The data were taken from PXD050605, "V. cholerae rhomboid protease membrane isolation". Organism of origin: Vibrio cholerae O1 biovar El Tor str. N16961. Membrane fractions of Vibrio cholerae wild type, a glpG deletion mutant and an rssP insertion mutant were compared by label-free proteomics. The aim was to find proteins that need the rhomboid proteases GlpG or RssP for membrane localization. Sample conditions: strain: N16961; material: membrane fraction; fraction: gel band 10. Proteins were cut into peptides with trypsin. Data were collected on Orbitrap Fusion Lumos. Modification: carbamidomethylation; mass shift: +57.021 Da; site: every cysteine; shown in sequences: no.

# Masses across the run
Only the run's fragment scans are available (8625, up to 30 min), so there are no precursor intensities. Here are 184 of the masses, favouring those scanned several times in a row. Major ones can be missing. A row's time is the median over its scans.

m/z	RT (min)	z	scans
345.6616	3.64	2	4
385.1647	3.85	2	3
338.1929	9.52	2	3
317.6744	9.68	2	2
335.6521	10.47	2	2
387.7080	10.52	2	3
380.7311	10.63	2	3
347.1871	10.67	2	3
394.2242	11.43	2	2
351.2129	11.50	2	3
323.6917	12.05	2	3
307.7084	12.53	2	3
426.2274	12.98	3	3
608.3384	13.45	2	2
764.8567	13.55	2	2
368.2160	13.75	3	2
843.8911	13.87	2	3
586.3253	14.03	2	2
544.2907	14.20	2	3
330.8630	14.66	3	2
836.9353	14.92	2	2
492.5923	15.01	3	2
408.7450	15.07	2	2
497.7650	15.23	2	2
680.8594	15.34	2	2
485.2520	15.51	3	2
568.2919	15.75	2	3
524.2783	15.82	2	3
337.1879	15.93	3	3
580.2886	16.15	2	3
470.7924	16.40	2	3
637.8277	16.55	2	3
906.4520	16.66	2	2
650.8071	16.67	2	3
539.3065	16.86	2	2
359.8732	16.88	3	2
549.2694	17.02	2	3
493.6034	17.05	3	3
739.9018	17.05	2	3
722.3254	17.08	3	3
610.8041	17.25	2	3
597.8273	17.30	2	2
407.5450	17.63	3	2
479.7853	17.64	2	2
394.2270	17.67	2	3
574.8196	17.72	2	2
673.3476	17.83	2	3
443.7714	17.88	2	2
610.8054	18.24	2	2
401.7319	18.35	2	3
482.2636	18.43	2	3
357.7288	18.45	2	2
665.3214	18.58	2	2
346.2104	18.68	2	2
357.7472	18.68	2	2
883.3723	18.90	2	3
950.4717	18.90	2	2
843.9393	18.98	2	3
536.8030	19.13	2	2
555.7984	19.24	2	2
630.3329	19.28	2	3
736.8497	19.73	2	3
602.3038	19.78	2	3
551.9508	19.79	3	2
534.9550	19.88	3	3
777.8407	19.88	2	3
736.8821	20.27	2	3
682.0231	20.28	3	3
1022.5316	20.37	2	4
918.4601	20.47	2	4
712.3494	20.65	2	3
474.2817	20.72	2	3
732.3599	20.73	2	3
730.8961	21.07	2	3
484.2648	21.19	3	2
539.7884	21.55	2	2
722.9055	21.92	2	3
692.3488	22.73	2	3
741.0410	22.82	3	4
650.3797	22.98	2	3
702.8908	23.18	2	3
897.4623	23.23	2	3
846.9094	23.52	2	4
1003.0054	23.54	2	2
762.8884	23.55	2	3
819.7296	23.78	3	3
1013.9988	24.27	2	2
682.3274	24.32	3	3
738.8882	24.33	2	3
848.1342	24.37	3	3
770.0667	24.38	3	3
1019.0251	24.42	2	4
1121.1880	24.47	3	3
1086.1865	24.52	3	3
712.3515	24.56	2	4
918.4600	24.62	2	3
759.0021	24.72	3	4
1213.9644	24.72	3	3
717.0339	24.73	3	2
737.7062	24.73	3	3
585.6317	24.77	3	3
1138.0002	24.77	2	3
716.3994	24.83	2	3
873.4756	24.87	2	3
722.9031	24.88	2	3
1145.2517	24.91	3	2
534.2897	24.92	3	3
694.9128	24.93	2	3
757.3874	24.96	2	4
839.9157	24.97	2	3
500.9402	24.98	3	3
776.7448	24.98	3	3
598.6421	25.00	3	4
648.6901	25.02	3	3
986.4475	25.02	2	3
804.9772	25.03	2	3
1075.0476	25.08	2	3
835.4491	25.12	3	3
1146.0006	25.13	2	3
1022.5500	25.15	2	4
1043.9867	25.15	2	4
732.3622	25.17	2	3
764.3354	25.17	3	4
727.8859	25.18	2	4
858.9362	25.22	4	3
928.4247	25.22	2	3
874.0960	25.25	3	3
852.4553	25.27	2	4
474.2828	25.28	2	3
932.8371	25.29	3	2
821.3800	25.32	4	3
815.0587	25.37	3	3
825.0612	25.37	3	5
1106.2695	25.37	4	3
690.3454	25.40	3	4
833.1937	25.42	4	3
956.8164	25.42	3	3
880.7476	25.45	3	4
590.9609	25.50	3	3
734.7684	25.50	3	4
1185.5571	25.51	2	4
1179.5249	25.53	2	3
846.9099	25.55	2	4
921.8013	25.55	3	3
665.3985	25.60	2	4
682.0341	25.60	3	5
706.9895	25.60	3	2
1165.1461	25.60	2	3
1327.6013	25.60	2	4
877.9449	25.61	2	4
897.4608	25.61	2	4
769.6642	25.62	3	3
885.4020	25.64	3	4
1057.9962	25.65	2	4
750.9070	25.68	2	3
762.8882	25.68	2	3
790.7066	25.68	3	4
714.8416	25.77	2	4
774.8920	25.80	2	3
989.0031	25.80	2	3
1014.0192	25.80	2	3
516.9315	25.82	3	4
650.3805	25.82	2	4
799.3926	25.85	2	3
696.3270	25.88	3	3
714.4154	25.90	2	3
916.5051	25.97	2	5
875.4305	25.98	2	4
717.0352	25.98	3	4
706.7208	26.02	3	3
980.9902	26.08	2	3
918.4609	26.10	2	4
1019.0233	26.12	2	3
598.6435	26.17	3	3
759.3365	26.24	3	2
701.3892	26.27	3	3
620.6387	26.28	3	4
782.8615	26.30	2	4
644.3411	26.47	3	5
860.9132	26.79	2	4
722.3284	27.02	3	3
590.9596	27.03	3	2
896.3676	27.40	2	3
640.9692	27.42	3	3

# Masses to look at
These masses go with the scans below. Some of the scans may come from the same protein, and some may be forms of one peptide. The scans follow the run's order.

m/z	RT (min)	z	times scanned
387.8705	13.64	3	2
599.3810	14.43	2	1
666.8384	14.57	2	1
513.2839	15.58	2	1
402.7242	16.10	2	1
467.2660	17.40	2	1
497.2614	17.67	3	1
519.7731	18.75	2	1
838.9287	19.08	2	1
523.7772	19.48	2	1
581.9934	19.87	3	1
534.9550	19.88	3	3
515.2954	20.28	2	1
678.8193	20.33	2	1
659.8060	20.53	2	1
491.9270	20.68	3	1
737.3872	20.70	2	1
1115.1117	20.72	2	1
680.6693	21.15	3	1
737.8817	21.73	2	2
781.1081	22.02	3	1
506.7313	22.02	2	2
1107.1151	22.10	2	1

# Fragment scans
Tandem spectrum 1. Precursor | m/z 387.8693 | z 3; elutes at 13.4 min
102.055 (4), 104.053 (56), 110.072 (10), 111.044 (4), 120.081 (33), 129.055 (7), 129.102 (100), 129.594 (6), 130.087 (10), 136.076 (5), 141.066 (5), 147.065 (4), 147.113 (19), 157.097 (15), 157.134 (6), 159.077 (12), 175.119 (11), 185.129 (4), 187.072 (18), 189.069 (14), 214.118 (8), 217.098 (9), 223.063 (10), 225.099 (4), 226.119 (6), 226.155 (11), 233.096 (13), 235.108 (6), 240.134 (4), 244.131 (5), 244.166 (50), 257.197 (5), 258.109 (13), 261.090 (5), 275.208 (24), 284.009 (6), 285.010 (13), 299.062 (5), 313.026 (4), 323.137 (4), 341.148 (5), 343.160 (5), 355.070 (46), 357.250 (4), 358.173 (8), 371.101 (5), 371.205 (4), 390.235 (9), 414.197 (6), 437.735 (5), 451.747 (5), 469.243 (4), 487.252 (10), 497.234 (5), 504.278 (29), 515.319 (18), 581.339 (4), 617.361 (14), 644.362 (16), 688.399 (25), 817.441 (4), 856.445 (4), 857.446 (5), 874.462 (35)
Ions assigned:
mz,ion
147.113,y1
275.208,y2
390.235,y3
504.278,y4
617.361,y5
688.399,y6
817.441,y7
874.462,y8
437.735,y8 2+
189.069,b2
129.102,y1-H2O
130.087,y1-NH3
257.197,y2-H2O
129.594,y2-NH3 2+
487.252,y4-NH3
244.131,y4-NH3 2+
856.445,y8-H2O
214.118,int(GVG)
258.109,int(GEA)
343.160,int(IND)
358.173,int(NDK)
414.197,int(AIND)
102.055,Imm-E
104.053,Imm-M
Potential peptides:
#1 MGVGEAINDKK: almost certain, 99%
From: Large ribosomal subunit protein uL5 (rplE, Q9KNZ6)

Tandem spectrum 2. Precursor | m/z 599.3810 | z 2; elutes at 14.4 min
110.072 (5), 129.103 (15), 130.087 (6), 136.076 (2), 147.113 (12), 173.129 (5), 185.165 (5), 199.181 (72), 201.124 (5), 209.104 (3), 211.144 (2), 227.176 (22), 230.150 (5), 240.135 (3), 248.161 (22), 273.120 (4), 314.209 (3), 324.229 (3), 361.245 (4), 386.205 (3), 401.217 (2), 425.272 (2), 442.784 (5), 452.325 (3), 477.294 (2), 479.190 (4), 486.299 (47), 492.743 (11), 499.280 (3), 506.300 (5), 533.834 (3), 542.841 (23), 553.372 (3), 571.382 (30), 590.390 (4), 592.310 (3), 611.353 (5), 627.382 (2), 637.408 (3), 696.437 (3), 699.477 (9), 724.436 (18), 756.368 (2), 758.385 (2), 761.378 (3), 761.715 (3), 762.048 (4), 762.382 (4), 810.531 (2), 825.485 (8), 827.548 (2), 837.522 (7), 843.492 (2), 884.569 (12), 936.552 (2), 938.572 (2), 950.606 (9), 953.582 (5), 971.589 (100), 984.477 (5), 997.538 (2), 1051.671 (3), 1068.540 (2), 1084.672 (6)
Ions assigned:
mz,ion
147.113,y1
248.161,y2
361.245,y3
571.382,y5
699.477,y6
442.784,y8 2+
971.589,y9
486.299,y9 2+
1084.672,y10
542.841,y10 2+
227.176,b2
314.209,b3
627.382,b6
724.436,b7
837.522,b8
950.606,b9
129.103,y1-H2O
130.087,y1-NH3
230.150,y2-H2O
553.372,y5-H2O
953.582,y9-H2O
477.294,y9-H2O 2+
533.834,y10-H2O 2+
199.181,a2
696.437,a7
173.129,int(IS-CO)
201.124,int(IS)
211.144,int(PL)
273.120,int(SGQ)
324.229,int(PLI)
386.205,int(ISGQ)
401.217,int(SGQK)
452.325,int(KPLI)
Potential peptides:
#1 IISGQKPLITK: almost certain, 99%
From: Large ribosomal subunit protein uL5 (rplE, Q9KNZ6)

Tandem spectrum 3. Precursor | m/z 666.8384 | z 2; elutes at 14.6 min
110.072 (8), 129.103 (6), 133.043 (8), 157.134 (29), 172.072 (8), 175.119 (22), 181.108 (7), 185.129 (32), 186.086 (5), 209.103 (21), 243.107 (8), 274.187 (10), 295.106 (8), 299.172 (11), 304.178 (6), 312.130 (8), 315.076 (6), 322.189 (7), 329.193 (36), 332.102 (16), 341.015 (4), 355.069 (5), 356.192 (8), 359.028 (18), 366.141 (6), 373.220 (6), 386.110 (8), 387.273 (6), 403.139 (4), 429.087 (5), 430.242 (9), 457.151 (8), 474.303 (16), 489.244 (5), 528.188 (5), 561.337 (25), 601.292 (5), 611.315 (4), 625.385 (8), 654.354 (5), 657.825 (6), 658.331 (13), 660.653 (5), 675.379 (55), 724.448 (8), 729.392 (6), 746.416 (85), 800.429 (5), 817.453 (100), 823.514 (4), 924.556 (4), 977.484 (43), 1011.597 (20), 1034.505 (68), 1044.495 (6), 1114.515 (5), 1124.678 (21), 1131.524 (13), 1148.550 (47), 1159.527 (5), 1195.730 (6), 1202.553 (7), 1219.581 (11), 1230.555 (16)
Ions assigned:
mz,ion
175.119,y1
274.187,y2
387.273,y3
474.303,y4
561.337,y5
675.379,y6
746.416,y7
817.453,y8
977.484,y9
489.244,y9 2+
1034.505,y10
1148.550,y11
1219.581,y12
185.129,b2
299.172,b3
356.192,b4
729.392,y7-NH3
800.429,y8-NH3
1131.524,y11-NH3
1202.553,y12-NH3
601.292,y12-H2O 2+
157.134,a2
658.331,precursor-NH3 2+
172.072,int(NG)
186.086,int(AN)
243.107,int(ANG)
332.102,int(NGC)
403.139,int(ANGC)
133.043,Imm-C(cam)
Potential peptides:
#1 LANGCAANSSLVR: almost certain, 99%
From: Trimethylamine-N-oxide reductase (VC_1950, Q9KQP8)

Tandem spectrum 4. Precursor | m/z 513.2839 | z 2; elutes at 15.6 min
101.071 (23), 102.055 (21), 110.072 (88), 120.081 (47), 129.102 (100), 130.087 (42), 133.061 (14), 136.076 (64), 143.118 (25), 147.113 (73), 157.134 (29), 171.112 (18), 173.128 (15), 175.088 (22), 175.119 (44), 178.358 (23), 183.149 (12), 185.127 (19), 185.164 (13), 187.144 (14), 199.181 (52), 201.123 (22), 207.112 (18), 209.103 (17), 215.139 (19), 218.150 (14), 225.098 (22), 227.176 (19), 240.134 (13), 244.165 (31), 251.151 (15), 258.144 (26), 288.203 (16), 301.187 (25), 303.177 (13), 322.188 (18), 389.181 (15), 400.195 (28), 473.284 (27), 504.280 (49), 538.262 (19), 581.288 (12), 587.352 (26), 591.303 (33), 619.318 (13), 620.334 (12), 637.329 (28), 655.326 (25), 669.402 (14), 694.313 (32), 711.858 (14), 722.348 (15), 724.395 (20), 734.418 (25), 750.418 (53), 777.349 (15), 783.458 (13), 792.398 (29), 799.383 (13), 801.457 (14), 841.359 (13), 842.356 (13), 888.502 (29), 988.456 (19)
Ions assigned:
mz,ion
147.113,y1
888.502,y8
225.098,b2
538.262,b5
637.329,b6
750.418,b7
129.102,y1-H2O
130.087,y1-NH3
258.144,y2-H2O
783.458,y7-H2O
619.318,b6-H2O
504.280,precursor-H2O 2+
102.055,Imm-E
110.072,Imm-H
Potential peptides:
#1 HSVVDVIEK: almost certain, 99%
From: CAI-1 autoinducer sensor kinase/phosphatase CqsS (cqsS, Q9KM66)

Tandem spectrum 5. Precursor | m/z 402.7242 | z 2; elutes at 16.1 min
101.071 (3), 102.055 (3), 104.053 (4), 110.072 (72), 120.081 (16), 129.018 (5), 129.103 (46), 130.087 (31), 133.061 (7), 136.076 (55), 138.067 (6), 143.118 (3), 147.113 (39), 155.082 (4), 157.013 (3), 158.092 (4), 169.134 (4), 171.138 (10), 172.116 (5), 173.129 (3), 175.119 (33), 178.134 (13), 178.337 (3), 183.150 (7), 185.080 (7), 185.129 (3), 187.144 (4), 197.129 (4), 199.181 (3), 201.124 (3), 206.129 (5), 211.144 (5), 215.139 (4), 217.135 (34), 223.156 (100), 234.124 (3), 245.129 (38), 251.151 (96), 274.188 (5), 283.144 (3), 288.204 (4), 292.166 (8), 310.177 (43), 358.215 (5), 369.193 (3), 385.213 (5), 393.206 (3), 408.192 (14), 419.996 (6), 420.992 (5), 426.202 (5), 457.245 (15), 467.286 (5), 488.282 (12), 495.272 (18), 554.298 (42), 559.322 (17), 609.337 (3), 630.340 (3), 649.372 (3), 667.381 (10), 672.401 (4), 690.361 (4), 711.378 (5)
Ions assigned:
mz,ion
310.177,y3
554.298,y5
667.381,y6
251.151,b2
495.272,b4
292.166,y3-H2O
223.156,a2
217.135,int(FP-CO)
245.129,int(FP)
358.215,int(LFP)
110.072,Imm-H
120.081,Imm-F
Potential peptides:
#1 HLFPPPP: more likely than not, 70%
From: IS21 family transposase (KIN13_18590, A0AAW4L0B3), if the peptide is right

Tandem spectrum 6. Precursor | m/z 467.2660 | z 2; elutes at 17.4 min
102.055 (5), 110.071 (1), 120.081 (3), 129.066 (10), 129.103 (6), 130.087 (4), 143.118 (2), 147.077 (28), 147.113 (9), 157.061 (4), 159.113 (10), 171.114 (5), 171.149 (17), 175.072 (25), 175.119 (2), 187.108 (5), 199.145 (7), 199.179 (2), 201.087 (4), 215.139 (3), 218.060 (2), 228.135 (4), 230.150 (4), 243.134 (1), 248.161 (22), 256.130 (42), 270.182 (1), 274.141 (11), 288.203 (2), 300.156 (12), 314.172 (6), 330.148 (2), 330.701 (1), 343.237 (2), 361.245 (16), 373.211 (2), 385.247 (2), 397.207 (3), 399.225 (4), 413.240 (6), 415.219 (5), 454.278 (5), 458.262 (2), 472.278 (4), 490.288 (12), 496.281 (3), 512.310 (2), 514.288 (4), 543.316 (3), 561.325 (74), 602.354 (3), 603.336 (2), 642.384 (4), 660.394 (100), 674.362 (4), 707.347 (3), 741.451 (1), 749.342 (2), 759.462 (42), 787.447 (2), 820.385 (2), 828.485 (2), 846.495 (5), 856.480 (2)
Ions assigned:
mz,ion
147.113,y1
248.161,y2
361.245,y3
490.288,y4
561.325,y5
660.394,y6
330.701,y6 2+
759.462,y7
846.495,y8
175.072,b2
274.141,b3
373.211,b4
129.103,y1-H2O
130.087,y1-NH3
230.150,y2-H2O
343.237,y3-H2O
472.278,y4-H2O
543.316,y5-H2O
642.384,y6-H2O
741.451,y7-H2O
828.485,y8-H2O
157.061,b2-H2O
256.130,b3-H2O
147.077,a2
458.262,precursor-H2O 2+
143.118,int(VA-CO)
159.113,int(SV-CO)
171.114,int(VA)
171.149,int(VV-CO)
187.108,int(SV)
199.145,int(VV)
201.087,int(AE)
215.139,int(LT)
243.134,int(EL)
270.182,int(VVA)
300.156,int(VAE)
314.172,int(AEL)
399.225,int(VVAE)
413.240,int(VAEL)
415.219,int(AELT)
102.055,Imm-E
Potential peptides:
#1 SSVVAELTK: almost certain, 99%
From: Large ribosomal subunit protein uL5 (rplE, Q9KNZ6)

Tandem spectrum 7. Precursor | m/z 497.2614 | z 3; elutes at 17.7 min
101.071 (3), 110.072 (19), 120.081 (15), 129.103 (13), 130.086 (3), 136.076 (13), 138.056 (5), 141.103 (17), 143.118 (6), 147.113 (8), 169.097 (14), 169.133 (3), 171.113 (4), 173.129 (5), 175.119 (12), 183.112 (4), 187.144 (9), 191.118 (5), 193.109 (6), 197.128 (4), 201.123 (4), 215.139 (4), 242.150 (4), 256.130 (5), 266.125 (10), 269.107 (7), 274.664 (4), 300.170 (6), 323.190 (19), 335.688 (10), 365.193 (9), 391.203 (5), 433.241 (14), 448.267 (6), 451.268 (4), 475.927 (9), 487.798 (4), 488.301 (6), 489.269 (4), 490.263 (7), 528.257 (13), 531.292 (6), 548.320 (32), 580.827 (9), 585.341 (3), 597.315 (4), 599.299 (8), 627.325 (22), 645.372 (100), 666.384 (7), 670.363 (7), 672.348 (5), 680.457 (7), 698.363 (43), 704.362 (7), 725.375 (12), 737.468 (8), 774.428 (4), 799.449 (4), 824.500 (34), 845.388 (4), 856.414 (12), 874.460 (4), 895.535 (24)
Ions assigned:
mz,ion
175.119,y1
451.268,y3
548.320,y4
274.664,y4 2+
645.372,y5
323.190,y5 2+
266.125,b3
365.193,b4
528.257,b5
627.325,b6
698.363,b7
531.292,y4-NH3
799.449,y7-CH4SO
101.071,a2
670.363,a7
475.927,precursor-CH4SO 3+
143.118,int(VA-CO)
171.113,int(VA)
110.072,Imm-H
136.076,Imm-Y
Potential peptides:
#1 AGHVYVAM[+15.9949]PPLYR: highly likely, 90%
From: DNA topoisomerase 4 subunit B (parE, Q9KPD9)

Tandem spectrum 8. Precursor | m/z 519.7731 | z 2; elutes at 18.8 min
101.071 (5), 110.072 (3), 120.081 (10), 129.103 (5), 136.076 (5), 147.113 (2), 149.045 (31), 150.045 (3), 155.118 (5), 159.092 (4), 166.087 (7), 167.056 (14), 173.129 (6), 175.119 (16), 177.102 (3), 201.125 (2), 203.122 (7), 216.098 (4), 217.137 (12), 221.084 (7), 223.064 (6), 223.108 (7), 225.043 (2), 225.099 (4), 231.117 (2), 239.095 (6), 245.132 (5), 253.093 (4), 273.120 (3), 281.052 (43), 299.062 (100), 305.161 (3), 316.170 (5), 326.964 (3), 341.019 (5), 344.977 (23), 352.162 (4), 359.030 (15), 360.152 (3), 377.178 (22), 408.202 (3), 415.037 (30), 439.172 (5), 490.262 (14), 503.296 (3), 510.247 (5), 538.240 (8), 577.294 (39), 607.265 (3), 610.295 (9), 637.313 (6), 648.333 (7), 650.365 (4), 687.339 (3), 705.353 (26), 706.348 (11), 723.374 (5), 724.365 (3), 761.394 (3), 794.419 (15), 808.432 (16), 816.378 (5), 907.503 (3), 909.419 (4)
Ions assigned:
mz,ion
175.119,y1
610.295,y5
723.374,y6
794.419,y7
907.503,y8
245.132,b2
316.170,b3
706.348,y6-NH3
217.137,a2
136.076,Imm-Y
Potential peptides:
#1 MLAIANYSR: more likely than not, 75%
From: D-amino acid dehydrogenase (dadA, Q9KTV1), if the peptide is right

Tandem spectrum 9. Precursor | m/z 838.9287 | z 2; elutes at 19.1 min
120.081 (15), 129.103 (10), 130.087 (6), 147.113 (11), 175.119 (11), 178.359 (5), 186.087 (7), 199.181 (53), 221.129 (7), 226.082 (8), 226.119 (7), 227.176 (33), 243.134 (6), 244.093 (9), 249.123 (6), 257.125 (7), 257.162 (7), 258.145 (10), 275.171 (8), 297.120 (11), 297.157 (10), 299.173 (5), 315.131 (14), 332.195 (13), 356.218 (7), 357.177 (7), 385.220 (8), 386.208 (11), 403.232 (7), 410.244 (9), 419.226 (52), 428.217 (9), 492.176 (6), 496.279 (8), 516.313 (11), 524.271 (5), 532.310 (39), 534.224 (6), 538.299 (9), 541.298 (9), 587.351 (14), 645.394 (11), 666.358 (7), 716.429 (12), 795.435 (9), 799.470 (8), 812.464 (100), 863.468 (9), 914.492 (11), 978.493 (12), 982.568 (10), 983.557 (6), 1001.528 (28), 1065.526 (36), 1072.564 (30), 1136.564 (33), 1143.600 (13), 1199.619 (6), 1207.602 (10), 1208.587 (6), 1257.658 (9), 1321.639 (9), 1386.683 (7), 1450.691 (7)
Ions assigned:
mz,ion
147.113,y1
275.171,y2
332.195,y3
419.226,y4
532.310,y5
645.394,y6
716.429,y7
863.468,y8
978.493,y9
1065.526,y10
1136.564,y11
1207.602,y12
1321.639,y13
1450.691,y14
227.176,b2
356.218,b3
541.298,b5
129.103,y1-H2O
130.087,y1-NH3
257.162,y2-H2O
258.145,y2-NH3
799.470,y8-CH4SO
914.492,y9-CH4SO
1001.528,y10-CH4SO
1072.564,y11-CH4SO
1143.600,y12-CH4SO
1386.683,y14-CH4SO
524.271,b5-NH3
199.181,a2
186.087,int(NA)
226.082,int(EN-H2O)
243.134,int(LE)
244.093,int(EN)
257.125,int(NAA)
297.120,int(ENA-H2O)
315.131,int(ENA)
357.177,int(LEN)
428.217,int(LENA)
Potential peptides:
#1 LLENAASDM[+15.9949]AIISGQK: almost certain, 99%
From: Large ribosomal subunit protein uL5 (rplE, Q9KNZ6)

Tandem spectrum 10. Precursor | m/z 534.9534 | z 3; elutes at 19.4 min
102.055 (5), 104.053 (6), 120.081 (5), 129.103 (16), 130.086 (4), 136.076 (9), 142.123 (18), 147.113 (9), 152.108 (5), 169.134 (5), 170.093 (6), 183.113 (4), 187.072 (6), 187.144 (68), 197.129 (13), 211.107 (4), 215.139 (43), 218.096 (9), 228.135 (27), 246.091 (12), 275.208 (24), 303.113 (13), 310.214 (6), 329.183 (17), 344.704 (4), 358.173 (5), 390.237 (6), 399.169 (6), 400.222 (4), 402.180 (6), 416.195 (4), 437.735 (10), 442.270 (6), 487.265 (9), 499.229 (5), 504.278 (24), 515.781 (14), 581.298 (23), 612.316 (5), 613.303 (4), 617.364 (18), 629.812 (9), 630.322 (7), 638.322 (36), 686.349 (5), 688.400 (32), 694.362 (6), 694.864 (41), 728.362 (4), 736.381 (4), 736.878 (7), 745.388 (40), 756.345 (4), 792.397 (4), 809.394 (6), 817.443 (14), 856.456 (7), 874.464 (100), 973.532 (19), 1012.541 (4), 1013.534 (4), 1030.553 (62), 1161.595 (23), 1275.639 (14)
Compared with scan 1, the neutral mass is about 441.25 Da heavier. Recurring here: scan 1's y2, y3, y4, y5, y6, y7, y8 and y8 2+.
Ions assigned:
mz,ion
147.113,y1
275.208,y2
390.237,y3
504.278,y4
617.364,y5
688.400,y6
344.704,y6 2+
817.443,y7
874.464,y8
437.735,y8 2+
973.532,y9
487.265,y9 2+
1030.553,y10
515.781,y10 2+
1161.595,y11
581.298,y11 2+
1275.639,y12
638.322,y12 2+
694.864,y13 2+
745.388,y14 2+
215.139,b2
442.270,b4
129.103,y1-H2O
130.086,y1-NH3
400.222,y7-H2O 2+
856.456,y8-H2O
1012.541,y10-H2O
1013.534,y10-NH3
629.812,y12-NH3 2+
686.349,y13-NH3 2+
736.381,y14-H2O 2+
736.878,y14-NH3 2+
197.129,b2-H2O
310.214,b3-H2O
612.316,b6-H2O
613.303,b6-NH3
187.144,a2
187.072,int(GE)
218.096,int(NM-CO)
228.135,int(LN)
246.091,int(NM)
303.113,int(NMG)
329.183,int(TLN)
358.173,int(NDK)
402.180,int(NMGV)
416.195,int(LNMG)
102.055,Imm-E
104.053,Imm-M
Potential peptides:
#1 ITLNMGVGEAINDKK: almost certain, 99%
From: Large ribosomal subunit protein uL5 (rplE, Q9KNZ6)

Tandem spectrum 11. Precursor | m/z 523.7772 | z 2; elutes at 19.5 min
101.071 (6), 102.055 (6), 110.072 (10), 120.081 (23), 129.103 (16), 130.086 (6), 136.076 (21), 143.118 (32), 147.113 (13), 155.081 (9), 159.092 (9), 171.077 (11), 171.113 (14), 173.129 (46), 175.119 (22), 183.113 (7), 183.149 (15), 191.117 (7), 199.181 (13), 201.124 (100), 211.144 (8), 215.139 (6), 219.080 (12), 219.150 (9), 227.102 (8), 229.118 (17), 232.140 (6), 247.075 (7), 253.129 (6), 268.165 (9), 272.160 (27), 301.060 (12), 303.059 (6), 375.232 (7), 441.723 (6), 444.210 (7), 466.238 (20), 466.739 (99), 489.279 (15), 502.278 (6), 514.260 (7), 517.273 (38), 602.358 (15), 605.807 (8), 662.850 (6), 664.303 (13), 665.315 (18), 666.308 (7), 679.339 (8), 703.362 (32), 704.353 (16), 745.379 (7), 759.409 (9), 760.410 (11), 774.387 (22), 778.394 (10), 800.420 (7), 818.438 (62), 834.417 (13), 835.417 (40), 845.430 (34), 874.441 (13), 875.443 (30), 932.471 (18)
Ions assigned:
mz,ion
175.119,y1
375.232,y3
489.279,y4
602.358,y5
818.438,y7
229.118,b2
800.420,y7-H2O
201.124,a2
444.210,int(DTLN)
Potential peptides:
#1 DLDTLNSIR: highly likely, 90%
From: FlgO domain-containing protein (VC_2207, Q9KQ00)
Another precursor seems to contribute: SLAAWGVEGR/2 at m/z 523.27, with y2 232.140, b3 272.160, y5 517.273, y7 774.387, y8 845.430

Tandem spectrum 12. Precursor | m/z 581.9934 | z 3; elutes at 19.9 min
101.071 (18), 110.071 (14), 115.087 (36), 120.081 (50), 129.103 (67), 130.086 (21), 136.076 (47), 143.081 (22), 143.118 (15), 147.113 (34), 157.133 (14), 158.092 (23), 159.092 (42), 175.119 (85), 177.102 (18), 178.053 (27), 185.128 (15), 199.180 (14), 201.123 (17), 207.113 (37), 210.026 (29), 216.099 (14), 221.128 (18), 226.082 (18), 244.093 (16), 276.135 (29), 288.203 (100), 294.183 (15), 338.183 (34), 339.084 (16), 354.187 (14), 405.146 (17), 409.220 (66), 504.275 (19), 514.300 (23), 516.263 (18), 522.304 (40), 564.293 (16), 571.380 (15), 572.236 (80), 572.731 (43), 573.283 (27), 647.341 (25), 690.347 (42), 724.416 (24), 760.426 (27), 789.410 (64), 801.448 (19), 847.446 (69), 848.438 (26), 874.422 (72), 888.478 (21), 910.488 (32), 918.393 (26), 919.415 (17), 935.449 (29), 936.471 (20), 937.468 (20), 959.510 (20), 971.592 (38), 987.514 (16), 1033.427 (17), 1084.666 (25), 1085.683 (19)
Relative to scan 2, the neutral mass is about 546.21 Da heavier. The peaks in common include scan 2's y1, y5, y9 and y10.
Ions assigned:
mz,ion
147.113,y1
571.380,y5
971.592,y9
1084.666,y10
801.448,y15 2+
143.081,b2
129.103,y1-H2O
130.086,y1-NH3
115.087,a2
101.071,Imm-Q
Potential peptides:
#1 AASDMAIISGQKPLITK: highly likely, 85%
From: Large ribosomal subunit protein uL5 (rplE, Q9KNZ6)

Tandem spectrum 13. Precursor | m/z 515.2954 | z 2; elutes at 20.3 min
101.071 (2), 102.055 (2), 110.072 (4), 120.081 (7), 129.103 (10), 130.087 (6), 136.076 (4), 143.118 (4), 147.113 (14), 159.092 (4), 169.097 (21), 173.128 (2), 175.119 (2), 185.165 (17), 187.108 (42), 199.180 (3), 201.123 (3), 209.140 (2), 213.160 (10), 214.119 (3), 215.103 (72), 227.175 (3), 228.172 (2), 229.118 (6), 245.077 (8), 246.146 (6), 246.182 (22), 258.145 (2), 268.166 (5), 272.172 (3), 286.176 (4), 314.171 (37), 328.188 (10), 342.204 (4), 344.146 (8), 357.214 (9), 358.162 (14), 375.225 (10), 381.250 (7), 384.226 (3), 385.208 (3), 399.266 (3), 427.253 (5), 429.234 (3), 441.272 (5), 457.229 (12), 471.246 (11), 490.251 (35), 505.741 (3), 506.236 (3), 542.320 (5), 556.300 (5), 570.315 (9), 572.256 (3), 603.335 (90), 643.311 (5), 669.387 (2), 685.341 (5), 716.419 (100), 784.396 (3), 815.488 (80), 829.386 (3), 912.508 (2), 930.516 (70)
Ions assigned:
mz,ion
147.113,y1
246.182,y2
375.225,y3
490.251,y4
603.335,y5
716.419,y6
815.488,y7
930.516,y8
215.103,b2
314.171,b3
427.253,b4
129.103,y1-H2O
130.087,y1-NH3
228.172,y2-H2O
357.214,y3-H2O
912.508,y8-H2O
187.108,a2
286.176,a3
185.165,int(VL-CO)
199.180,int(LI-CO)
201.123,int(ID-CO)
213.160,int(VL)
227.175,int(LI)
229.118,int(ID)
245.077,int(DE)
328.188,int(DVL)
342.204,int(LID)
344.146,int(DEV)
358.162,int(IDE)
441.272,int(DVLI)
457.229,int(IDEV)
471.246,int(LIDE)
102.055,Imm-E
Potential peptides:
#1 VDVLIDEVK: almost certain, 99%
From: GTPase (VC_A0048, Q9KNB7)

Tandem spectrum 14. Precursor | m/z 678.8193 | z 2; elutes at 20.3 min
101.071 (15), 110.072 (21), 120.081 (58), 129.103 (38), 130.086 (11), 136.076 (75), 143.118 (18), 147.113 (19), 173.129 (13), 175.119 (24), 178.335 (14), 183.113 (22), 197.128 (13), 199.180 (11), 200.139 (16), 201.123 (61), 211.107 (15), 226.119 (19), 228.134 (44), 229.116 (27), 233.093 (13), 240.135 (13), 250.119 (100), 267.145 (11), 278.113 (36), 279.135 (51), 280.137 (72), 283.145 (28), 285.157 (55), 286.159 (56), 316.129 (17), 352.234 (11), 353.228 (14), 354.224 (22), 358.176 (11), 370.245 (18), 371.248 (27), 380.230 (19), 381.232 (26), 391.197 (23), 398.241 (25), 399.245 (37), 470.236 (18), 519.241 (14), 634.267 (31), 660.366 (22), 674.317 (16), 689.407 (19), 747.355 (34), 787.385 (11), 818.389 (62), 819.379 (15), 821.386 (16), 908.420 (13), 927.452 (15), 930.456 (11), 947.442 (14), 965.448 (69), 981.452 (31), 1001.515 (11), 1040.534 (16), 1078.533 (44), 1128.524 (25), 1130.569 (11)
Ions assigned:
mz,ion
147.113,y1
519.241,y4
634.267,y5
747.355,y6
818.389,y7
981.452,y8
1128.524,y9
229.116,b2
129.103,y1-H2O
130.086,y1-NH3
211.107,b2-H2O
358.176,b3-H2O
201.123,a2
101.071,Imm-Q
120.081,Imm-F
136.076,Imm-Y
Potential peptides:
#1 EVFYALDDQEK: almost certain, 99%
From: DNA topoisomerase 4 subunit B (parE, Q9KPD9)

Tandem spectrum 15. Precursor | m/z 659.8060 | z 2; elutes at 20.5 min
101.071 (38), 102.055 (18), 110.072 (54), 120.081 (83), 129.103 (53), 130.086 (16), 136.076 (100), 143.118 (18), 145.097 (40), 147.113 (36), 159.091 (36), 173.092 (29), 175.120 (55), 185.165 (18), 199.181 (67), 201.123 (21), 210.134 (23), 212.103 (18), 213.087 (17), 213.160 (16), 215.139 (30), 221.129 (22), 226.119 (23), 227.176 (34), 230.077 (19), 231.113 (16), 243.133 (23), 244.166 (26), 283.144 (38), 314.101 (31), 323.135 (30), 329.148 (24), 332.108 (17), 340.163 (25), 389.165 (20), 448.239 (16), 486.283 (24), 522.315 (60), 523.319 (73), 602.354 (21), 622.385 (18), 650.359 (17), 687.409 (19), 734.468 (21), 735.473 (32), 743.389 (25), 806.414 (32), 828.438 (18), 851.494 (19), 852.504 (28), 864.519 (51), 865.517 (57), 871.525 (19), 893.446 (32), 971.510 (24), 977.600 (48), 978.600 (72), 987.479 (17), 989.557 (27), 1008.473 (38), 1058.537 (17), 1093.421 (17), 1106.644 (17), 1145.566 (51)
Ions assigned:
mz,ion
175.120,y1
806.414,y7
893.446,y8
1008.473,y9
283.144,a2
120.081,Imm-F
136.076,Imm-Y
Potential peptides:
#1 YFDSPNFSVSR: highly likely, 90%
From: DNA topoisomerase 4 subunit B (parE, Q9KPD9)

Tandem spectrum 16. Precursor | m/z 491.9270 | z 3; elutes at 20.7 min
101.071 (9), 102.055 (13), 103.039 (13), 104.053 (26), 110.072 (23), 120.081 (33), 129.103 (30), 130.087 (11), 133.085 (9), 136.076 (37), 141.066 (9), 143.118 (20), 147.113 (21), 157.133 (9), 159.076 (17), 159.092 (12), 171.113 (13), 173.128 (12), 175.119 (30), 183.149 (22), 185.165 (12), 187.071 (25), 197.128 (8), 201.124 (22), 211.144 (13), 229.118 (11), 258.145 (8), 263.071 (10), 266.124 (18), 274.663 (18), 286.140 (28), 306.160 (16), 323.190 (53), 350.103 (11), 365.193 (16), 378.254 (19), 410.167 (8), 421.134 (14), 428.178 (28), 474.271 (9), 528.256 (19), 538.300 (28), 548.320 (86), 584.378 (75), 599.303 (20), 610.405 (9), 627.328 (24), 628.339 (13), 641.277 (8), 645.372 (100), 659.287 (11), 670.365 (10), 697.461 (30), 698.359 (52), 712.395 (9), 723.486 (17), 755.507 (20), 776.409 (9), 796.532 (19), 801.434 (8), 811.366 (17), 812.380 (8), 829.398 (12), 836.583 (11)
Relative to scan 7, this peptide measures about 16.00 Da lighter. Recurring here: that scan's b5, b6, b7, y1, y4, y4 2+, y5 and y5 2+.
Ions assigned:
mz,ion
175.119,y1
548.320,y4
274.663,y4 2+
645.372,y5
323.190,y5 2+
776.409,y6
266.124,b3
365.193,b4
528.256,b5
627.328,b6
698.359,b7
829.398,b8
628.339,y5-NH3
101.071,a2
670.365,a7
143.118,int(VA-CO)
171.113,int(VA)
183.149,int(PL-CO)
211.144,int(PL)
104.053,Imm-M
110.072,Imm-H
136.076,Imm-Y
Potential peptides:
#1 AGHVYVAMPPLYR: almost certain, 99%
From: DNA topoisomerase 4 subunit B (parE, Q9KPD9)
Another precursor seems to contribute: GEVLPIGGLK/2 at m/z 491.80, with y1 147.113, b2 187.071, b3 286.140, y6 584.378, y7 697.461, y8 796.532

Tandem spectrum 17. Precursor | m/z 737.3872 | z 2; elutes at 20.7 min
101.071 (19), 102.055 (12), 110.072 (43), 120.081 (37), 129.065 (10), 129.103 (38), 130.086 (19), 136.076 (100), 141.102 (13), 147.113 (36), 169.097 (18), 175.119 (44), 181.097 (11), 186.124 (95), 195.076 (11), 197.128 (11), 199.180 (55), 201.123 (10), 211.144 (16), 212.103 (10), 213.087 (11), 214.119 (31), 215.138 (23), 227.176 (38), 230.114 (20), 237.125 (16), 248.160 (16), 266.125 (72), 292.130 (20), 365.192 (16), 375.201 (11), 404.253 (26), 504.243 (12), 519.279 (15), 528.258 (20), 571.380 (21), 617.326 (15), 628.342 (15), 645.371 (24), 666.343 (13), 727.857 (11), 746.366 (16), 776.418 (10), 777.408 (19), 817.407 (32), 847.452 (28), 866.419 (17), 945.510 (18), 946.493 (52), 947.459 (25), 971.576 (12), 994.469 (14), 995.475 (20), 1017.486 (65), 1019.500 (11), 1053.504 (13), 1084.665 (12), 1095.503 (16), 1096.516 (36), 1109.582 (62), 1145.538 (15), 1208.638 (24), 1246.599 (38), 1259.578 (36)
The same neutral mass as scan 16, at another charge and at about the same time. Recurring here: that scan's b3, b4, b5, y1, y5 and y6.
Ions assigned:
mz,ion
175.119,y1
645.371,y5
776.418,y6
847.452,y7
1109.582,y9
1208.638,y10
129.065,b2
266.125,b3
365.192,b4
528.258,b5
628.342,y5-NH3
101.071,a2
110.072,Imm-H
136.076,Imm-Y
Potential peptides:
#1 AGHVYVAMPPLYR: almost certain, 99%
From: DNA topoisomerase 4 subunit B (parE, Q9KPD9)
Another precursor seems to contribute: ILTQAEAEIEAER/2 at m/z 736.88, with b2 227.176, y3 375.201, y4 504.243, y5 617.326, y6 746.366, y7 817.407, y9 1017.486, y10 1145.538, y11 1246.599

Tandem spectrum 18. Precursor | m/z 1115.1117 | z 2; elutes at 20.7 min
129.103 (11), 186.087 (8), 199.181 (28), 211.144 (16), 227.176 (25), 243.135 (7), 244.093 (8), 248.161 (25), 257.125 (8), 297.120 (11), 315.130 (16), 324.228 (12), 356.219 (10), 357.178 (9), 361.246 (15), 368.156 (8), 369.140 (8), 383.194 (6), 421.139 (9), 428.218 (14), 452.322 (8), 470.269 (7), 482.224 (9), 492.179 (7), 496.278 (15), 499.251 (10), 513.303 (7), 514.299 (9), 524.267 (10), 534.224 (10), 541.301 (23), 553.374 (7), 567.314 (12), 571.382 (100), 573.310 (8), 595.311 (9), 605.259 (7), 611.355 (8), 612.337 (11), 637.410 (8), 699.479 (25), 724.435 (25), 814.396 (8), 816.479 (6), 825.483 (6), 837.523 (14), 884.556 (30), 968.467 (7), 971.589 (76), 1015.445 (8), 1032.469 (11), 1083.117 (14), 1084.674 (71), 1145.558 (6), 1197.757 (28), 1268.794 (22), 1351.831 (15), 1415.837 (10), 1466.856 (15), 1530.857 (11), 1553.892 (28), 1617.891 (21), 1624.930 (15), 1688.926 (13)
Against scan 9, the neutral mass is about 552.37 Da heavier. The peaks in common include scan 9's b2, b3 and b5. Shifted by that mass: that scan's y1 to 699.479 (y6 here), y3 to 884.556 (y8 here), y4 to 971.589 (y9 here), y5 to 1084.674 (y10 here), y6 to 1197.757 (y11 here).
Ions assigned:
mz,ion
248.161,y2
361.246,y3
571.382,y5
699.479,y6
884.556,y8
971.589,y9
1084.674,y10
1197.757,y11
1268.794,y12
1415.837,y13
1530.857,y14
1617.891,y15
1688.926,y16
227.176,b2
356.219,b3
541.301,b5
612.337,b6
814.396,b8
1032.469,b10
1145.558,b11
129.103,y1-H2O
553.374,y5-H2O
1351.831,y13-CH4SO
1466.856,y14-CH4SO
1553.892,y15-CH4SO
1624.930,y16-CH4SO
524.267,b5-NH3
595.311,b6-NH3
968.467,b10-CH4SO
1015.445,b10-NH3
199.181,a2
513.303,a5
1083.117,precursor-CH4SO 2+
186.087,int(NA)
211.144,int(PL)
243.135,int(LE)
244.093,int(EN)
257.125,int(NAA)
297.120,int(ENA-H2O)
315.130,int(ENA)
324.228,int(PLI)
357.178,int(LEN)
421.139,int(ASDM[+15.9949])
428.218,int(LENA)
452.322,int(KPLI)
Potential peptides:
#1 LLENAASDM[+15.9949]AIISGQKPLITK: almost certain, 99%
From: Large ribosomal subunit protein uL5 (rplE, Q9KNZ6)

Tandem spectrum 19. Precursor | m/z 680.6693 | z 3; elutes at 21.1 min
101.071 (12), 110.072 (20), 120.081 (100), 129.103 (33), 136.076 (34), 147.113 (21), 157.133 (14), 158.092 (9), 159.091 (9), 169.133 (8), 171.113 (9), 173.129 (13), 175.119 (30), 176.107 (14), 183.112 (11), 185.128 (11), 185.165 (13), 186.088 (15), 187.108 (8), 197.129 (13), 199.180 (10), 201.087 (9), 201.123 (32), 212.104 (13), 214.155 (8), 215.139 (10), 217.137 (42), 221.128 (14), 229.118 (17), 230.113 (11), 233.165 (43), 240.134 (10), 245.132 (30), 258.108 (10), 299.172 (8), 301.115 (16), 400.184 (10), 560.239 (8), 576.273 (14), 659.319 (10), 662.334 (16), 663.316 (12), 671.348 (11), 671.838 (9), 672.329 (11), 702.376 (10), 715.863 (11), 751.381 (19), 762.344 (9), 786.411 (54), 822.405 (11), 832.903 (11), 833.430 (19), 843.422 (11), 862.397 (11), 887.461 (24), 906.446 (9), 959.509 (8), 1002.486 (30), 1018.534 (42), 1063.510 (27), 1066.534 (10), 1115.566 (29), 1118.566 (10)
Ions assigned:
mz,ion
175.119,y1
702.376,y6
959.509,y8
659.319,y11 2+
715.863,y12 2+
751.381,y13 2+
832.903,y14 2+
906.446,y15 2+
229.118,b2
158.092,y1-NH3
201.123,a2
101.071,Imm-Q
120.081,Imm-F
136.076,Imm-Y
Potential peptides:
#1 EVFYALDDQEKEGVLER: almost certain, 99%
From: DNA topoisomerase 4 subunit B (parE, Q9KPD9)

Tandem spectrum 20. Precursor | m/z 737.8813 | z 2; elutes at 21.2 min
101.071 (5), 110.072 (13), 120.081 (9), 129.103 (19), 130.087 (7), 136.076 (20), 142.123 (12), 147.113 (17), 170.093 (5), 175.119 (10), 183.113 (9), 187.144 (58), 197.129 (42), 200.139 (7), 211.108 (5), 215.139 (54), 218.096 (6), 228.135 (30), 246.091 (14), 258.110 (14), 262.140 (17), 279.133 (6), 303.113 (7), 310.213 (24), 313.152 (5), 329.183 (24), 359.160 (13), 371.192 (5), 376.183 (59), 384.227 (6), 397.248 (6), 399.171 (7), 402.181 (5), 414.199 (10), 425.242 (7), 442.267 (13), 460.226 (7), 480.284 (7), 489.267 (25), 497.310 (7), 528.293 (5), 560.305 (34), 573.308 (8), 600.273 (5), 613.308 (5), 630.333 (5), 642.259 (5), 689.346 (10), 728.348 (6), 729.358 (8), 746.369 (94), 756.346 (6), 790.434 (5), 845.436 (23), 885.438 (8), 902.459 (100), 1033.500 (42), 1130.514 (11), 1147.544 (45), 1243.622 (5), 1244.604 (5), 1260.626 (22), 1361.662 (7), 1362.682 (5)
Compared with scan 10, the neutral mass is about 128.09 Da lighter. Recurring here: scan 10's b2, b4 and y1. Moved by the same mass: scan 10's y3 to 262.140 (y2 here), y4 to 376.183 (y3 here), y5 to 489.267 (y4 here), y6 to 560.305 (y5 here), y7 to 689.346 (y6 here).
Ions assigned:
mz,ion
147.113,y1
262.140,y2
376.183,y3
489.267,y4
560.305,y5
689.346,y6
746.369,y7
845.436,y8
902.459,y9
1033.500,y10
1147.544,y11
1260.626,y12
215.139,b2
442.267,b4
573.308,b5
630.333,b6
129.103,y1-H2O
130.087,y1-NH3
359.160,y3-NH3
885.438,y9-NH3
1130.514,y11-NH3
197.129,b2-H2O
310.213,b3-H2O
425.242,b4-NH3
613.308,b6-NH3
187.144,a2
200.139,int(LN-CO)
218.096,int(NM-CO)
228.135,int(LN)
246.091,int(NM)
258.110,int(GEA)
303.113,int(NMG)
329.183,int(TLN)
371.192,int(GEAI)
402.181,int(NMGV)
414.199,int(AIND)
460.226,int(TLNM)
Potential peptides:
#1 ITLNMGVGEAINDK: almost certain, 99%
From: Large ribosomal subunit protein uL5 (rplE, Q9KNZ6)

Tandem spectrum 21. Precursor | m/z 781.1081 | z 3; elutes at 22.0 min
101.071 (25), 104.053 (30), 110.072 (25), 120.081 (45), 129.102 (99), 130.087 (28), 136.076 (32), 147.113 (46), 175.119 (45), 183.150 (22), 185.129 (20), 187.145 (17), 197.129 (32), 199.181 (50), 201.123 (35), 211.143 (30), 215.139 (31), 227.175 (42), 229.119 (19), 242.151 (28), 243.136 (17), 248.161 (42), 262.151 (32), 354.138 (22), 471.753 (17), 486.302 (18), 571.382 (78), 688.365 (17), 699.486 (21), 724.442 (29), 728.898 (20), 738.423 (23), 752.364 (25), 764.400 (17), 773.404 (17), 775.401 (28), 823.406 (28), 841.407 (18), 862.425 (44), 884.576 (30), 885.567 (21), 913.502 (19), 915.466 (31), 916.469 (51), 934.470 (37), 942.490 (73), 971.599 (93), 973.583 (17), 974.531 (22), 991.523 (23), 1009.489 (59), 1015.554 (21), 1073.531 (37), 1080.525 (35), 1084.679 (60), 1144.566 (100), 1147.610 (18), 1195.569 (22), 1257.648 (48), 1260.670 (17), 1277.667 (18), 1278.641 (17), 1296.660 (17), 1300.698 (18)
Relative to scan 12, the neutral mass is about 597.34 Da heavier. Recurring here: that scan's y1, y5, y9 and y10.
Ions assigned:
mz,ion
147.113,y1
248.161,y2
571.382,y5
699.486,y6
971.599,y9
486.302,y9 2+
1084.679,y10
942.490,b9
471.753,b9 2+
1073.531,b10
1144.566,b11
1257.648,b12
129.102,y1-H2O
130.087,y1-NH3
101.071,Imm-Q
104.053,Imm-M
Potential peptides:
#1 KLLENAASDMAIISGQKPLITK: highly likely, 90%
From: Large ribosomal subunit protein uL5 (rplE, Q9KNZ6)

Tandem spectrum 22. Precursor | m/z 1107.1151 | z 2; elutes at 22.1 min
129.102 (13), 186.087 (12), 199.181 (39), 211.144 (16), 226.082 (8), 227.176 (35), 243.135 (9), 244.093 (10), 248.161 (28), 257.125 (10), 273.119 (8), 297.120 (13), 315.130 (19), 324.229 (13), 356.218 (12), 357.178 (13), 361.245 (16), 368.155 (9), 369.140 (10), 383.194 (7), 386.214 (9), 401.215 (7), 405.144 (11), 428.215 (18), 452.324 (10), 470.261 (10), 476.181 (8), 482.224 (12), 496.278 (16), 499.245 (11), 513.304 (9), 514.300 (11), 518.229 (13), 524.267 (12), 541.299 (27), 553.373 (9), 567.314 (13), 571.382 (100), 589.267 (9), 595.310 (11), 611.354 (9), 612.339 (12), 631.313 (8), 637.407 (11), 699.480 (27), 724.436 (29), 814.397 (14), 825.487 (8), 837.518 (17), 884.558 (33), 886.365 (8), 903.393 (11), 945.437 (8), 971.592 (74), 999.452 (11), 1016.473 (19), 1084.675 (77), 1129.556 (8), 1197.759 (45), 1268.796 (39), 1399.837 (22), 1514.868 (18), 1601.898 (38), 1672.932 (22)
Against scan 18, the neutral mass is about 15.99 Da lighter. Shared peaks include scan 18's y3, y5, y6, y8, y9, y10, y11 and y12. Shifted by that mass: scan 18's b10 to 1016.473, b11 to 1129.556, y13 to 1399.837, y14 to 1514.868, y15 to 1601.898.
Ions assigned:
mz,ion
248.161,y2
361.245,y3
571.382,y5
699.480,y6
884.558,y8
971.592,y9
1084.675,y10
1197.759,y11
1268.796,y12
1399.837,y13
1514.868,y14
1601.898,y15
1672.932,y16
227.176,b2
356.218,b3
470.261,b4
541.299,b5
612.339,b6
814.397,b8
945.437,b9
1016.473,b10
1129.556,b11
129.102,y1-H2O
553.373,y5-H2O
595.310,b6-NH3
999.452,b10-NH3
199.181,a2
513.304,a5
186.087,int(NA)
211.144,int(PL)
226.082,int(EN-H2O)
243.135,int(LE)
244.093,int(EN)
257.125,int(NAA)
273.119,int(SGQ)
297.120,int(ENA-H2O)
315.130,int(ENA)
324.229,int(PLI)
357.178,int(LEN)
401.215,int(SGQK)
405.144,int(ASDM)
428.215,int(LENA)
452.324,int(KPLI)
Potential peptides:
#1 LLENAASDMAIISGQKPLITK: almost certain, 99%
From: Large ribosomal subunit protein uL5 (rplE, Q9KNZ6)

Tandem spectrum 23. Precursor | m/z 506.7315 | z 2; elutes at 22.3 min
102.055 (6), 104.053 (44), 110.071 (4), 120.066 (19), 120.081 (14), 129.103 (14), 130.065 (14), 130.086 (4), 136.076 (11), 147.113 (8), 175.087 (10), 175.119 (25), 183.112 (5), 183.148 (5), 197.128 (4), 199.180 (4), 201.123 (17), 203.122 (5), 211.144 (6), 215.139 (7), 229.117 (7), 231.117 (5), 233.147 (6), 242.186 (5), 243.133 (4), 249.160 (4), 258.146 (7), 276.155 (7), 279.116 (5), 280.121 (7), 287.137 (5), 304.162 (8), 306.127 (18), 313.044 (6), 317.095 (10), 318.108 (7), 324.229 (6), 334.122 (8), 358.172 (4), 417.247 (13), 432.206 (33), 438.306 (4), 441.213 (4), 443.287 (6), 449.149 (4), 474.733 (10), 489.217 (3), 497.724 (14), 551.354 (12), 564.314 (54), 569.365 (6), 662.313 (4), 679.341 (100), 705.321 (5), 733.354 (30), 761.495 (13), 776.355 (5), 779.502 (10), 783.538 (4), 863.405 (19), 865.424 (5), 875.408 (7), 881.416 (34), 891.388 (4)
Ions assigned:
mz,ion
175.119,y1
304.162,y2
417.247,y3
564.314,y4
679.341,y5
865.424,y6
334.122,b2
449.149,b3
287.137,y2-NH3
662.313,y5-NH3
306.127,a2
474.733,precursor-CH4SO 2+
497.724,precursor-H2O 2+
215.139,int(LE-CO)
243.133,int(LE)
102.055,Imm-E
104.053,Imm-M
120.081,Imm-F
Potential peptides:
#1 M[+15.9949]WDFLER: highly likely, 90%
#2 MW[+15.9949]DFLER: less likely, 5%
From: Large ribosomal subunit protein uL5 (rplE, Q9KNZ6)

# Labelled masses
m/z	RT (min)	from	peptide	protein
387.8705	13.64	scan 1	MGVGEAINDKK	rplE
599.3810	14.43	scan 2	IISGQKPLITK	rplE
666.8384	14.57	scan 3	LANGCAANSSLVR	Trimethylamine-N-oxide reductase (Q9KQP8)
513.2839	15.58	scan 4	HSVVDVIEK	cqsS
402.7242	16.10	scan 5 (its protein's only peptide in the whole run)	HLFPPPP (uncertain)	IS21 family transposase (A0AAW4L0B3), if the peptide is right (rests on one peptide)
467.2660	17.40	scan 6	SSVVAELTK	rplE
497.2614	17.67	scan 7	AGHVYVAM[+15.9949]PPLYR	parE
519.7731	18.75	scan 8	MLAIANYSR (uncertain)	dadA, if the peptide is right
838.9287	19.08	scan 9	LLENAASDM[+15.9949]AIISGQK	rplE
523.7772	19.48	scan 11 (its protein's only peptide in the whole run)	DLDTLNSIR	FlgO domain-containing protein (Q9KQ00) (rests on one peptide)
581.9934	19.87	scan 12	AASDMAIISGQKPLITK	rplE
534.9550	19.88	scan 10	ITLNMGVGEAINDKK	rplE
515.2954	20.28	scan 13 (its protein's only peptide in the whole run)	VDVLIDEVK	GTPase (Q9KNB7) (rests on one peptide)
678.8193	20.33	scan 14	EVFYALDDQEK	parE
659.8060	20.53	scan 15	YFDSPNFSVSR	parE
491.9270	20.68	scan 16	AGHVYVAMPPLYR	parE
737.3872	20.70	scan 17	AGHVYVAMPPLYR	parE
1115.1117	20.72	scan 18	LLENAASDM[+15.9949]AIISGQKPLITK	rplE
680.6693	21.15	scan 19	EVFYALDDQEKEGVLER	parE
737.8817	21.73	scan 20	ITLNMGVGEAINDK	rplE
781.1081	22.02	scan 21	KLLENAASDMAIISGQKPLITK	rplE
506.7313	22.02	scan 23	M[+15.9949]WDFLER (site uncertain)	rplE
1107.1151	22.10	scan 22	LLENAASDMAIISGQKPLITK	rplE

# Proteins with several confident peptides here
- Scans 1, 2, 6, 9, 10, 12, 18, 20, 21, 22 and 23: 10 peptides of Large ribosomal subunit protein uL5 (rplE, Q9KNZ6). These scans cover residues 10-18, 34-69 and 96-102 of its 179 residues.
- Scans 7, 14, 15, 16, 17 and 19: 4 peptides of DNA topoisomerase 4 subunit B (parE, Q9KPD9). These scans cover residues 173-183, 516-528 and 534-550 of its 626 residues.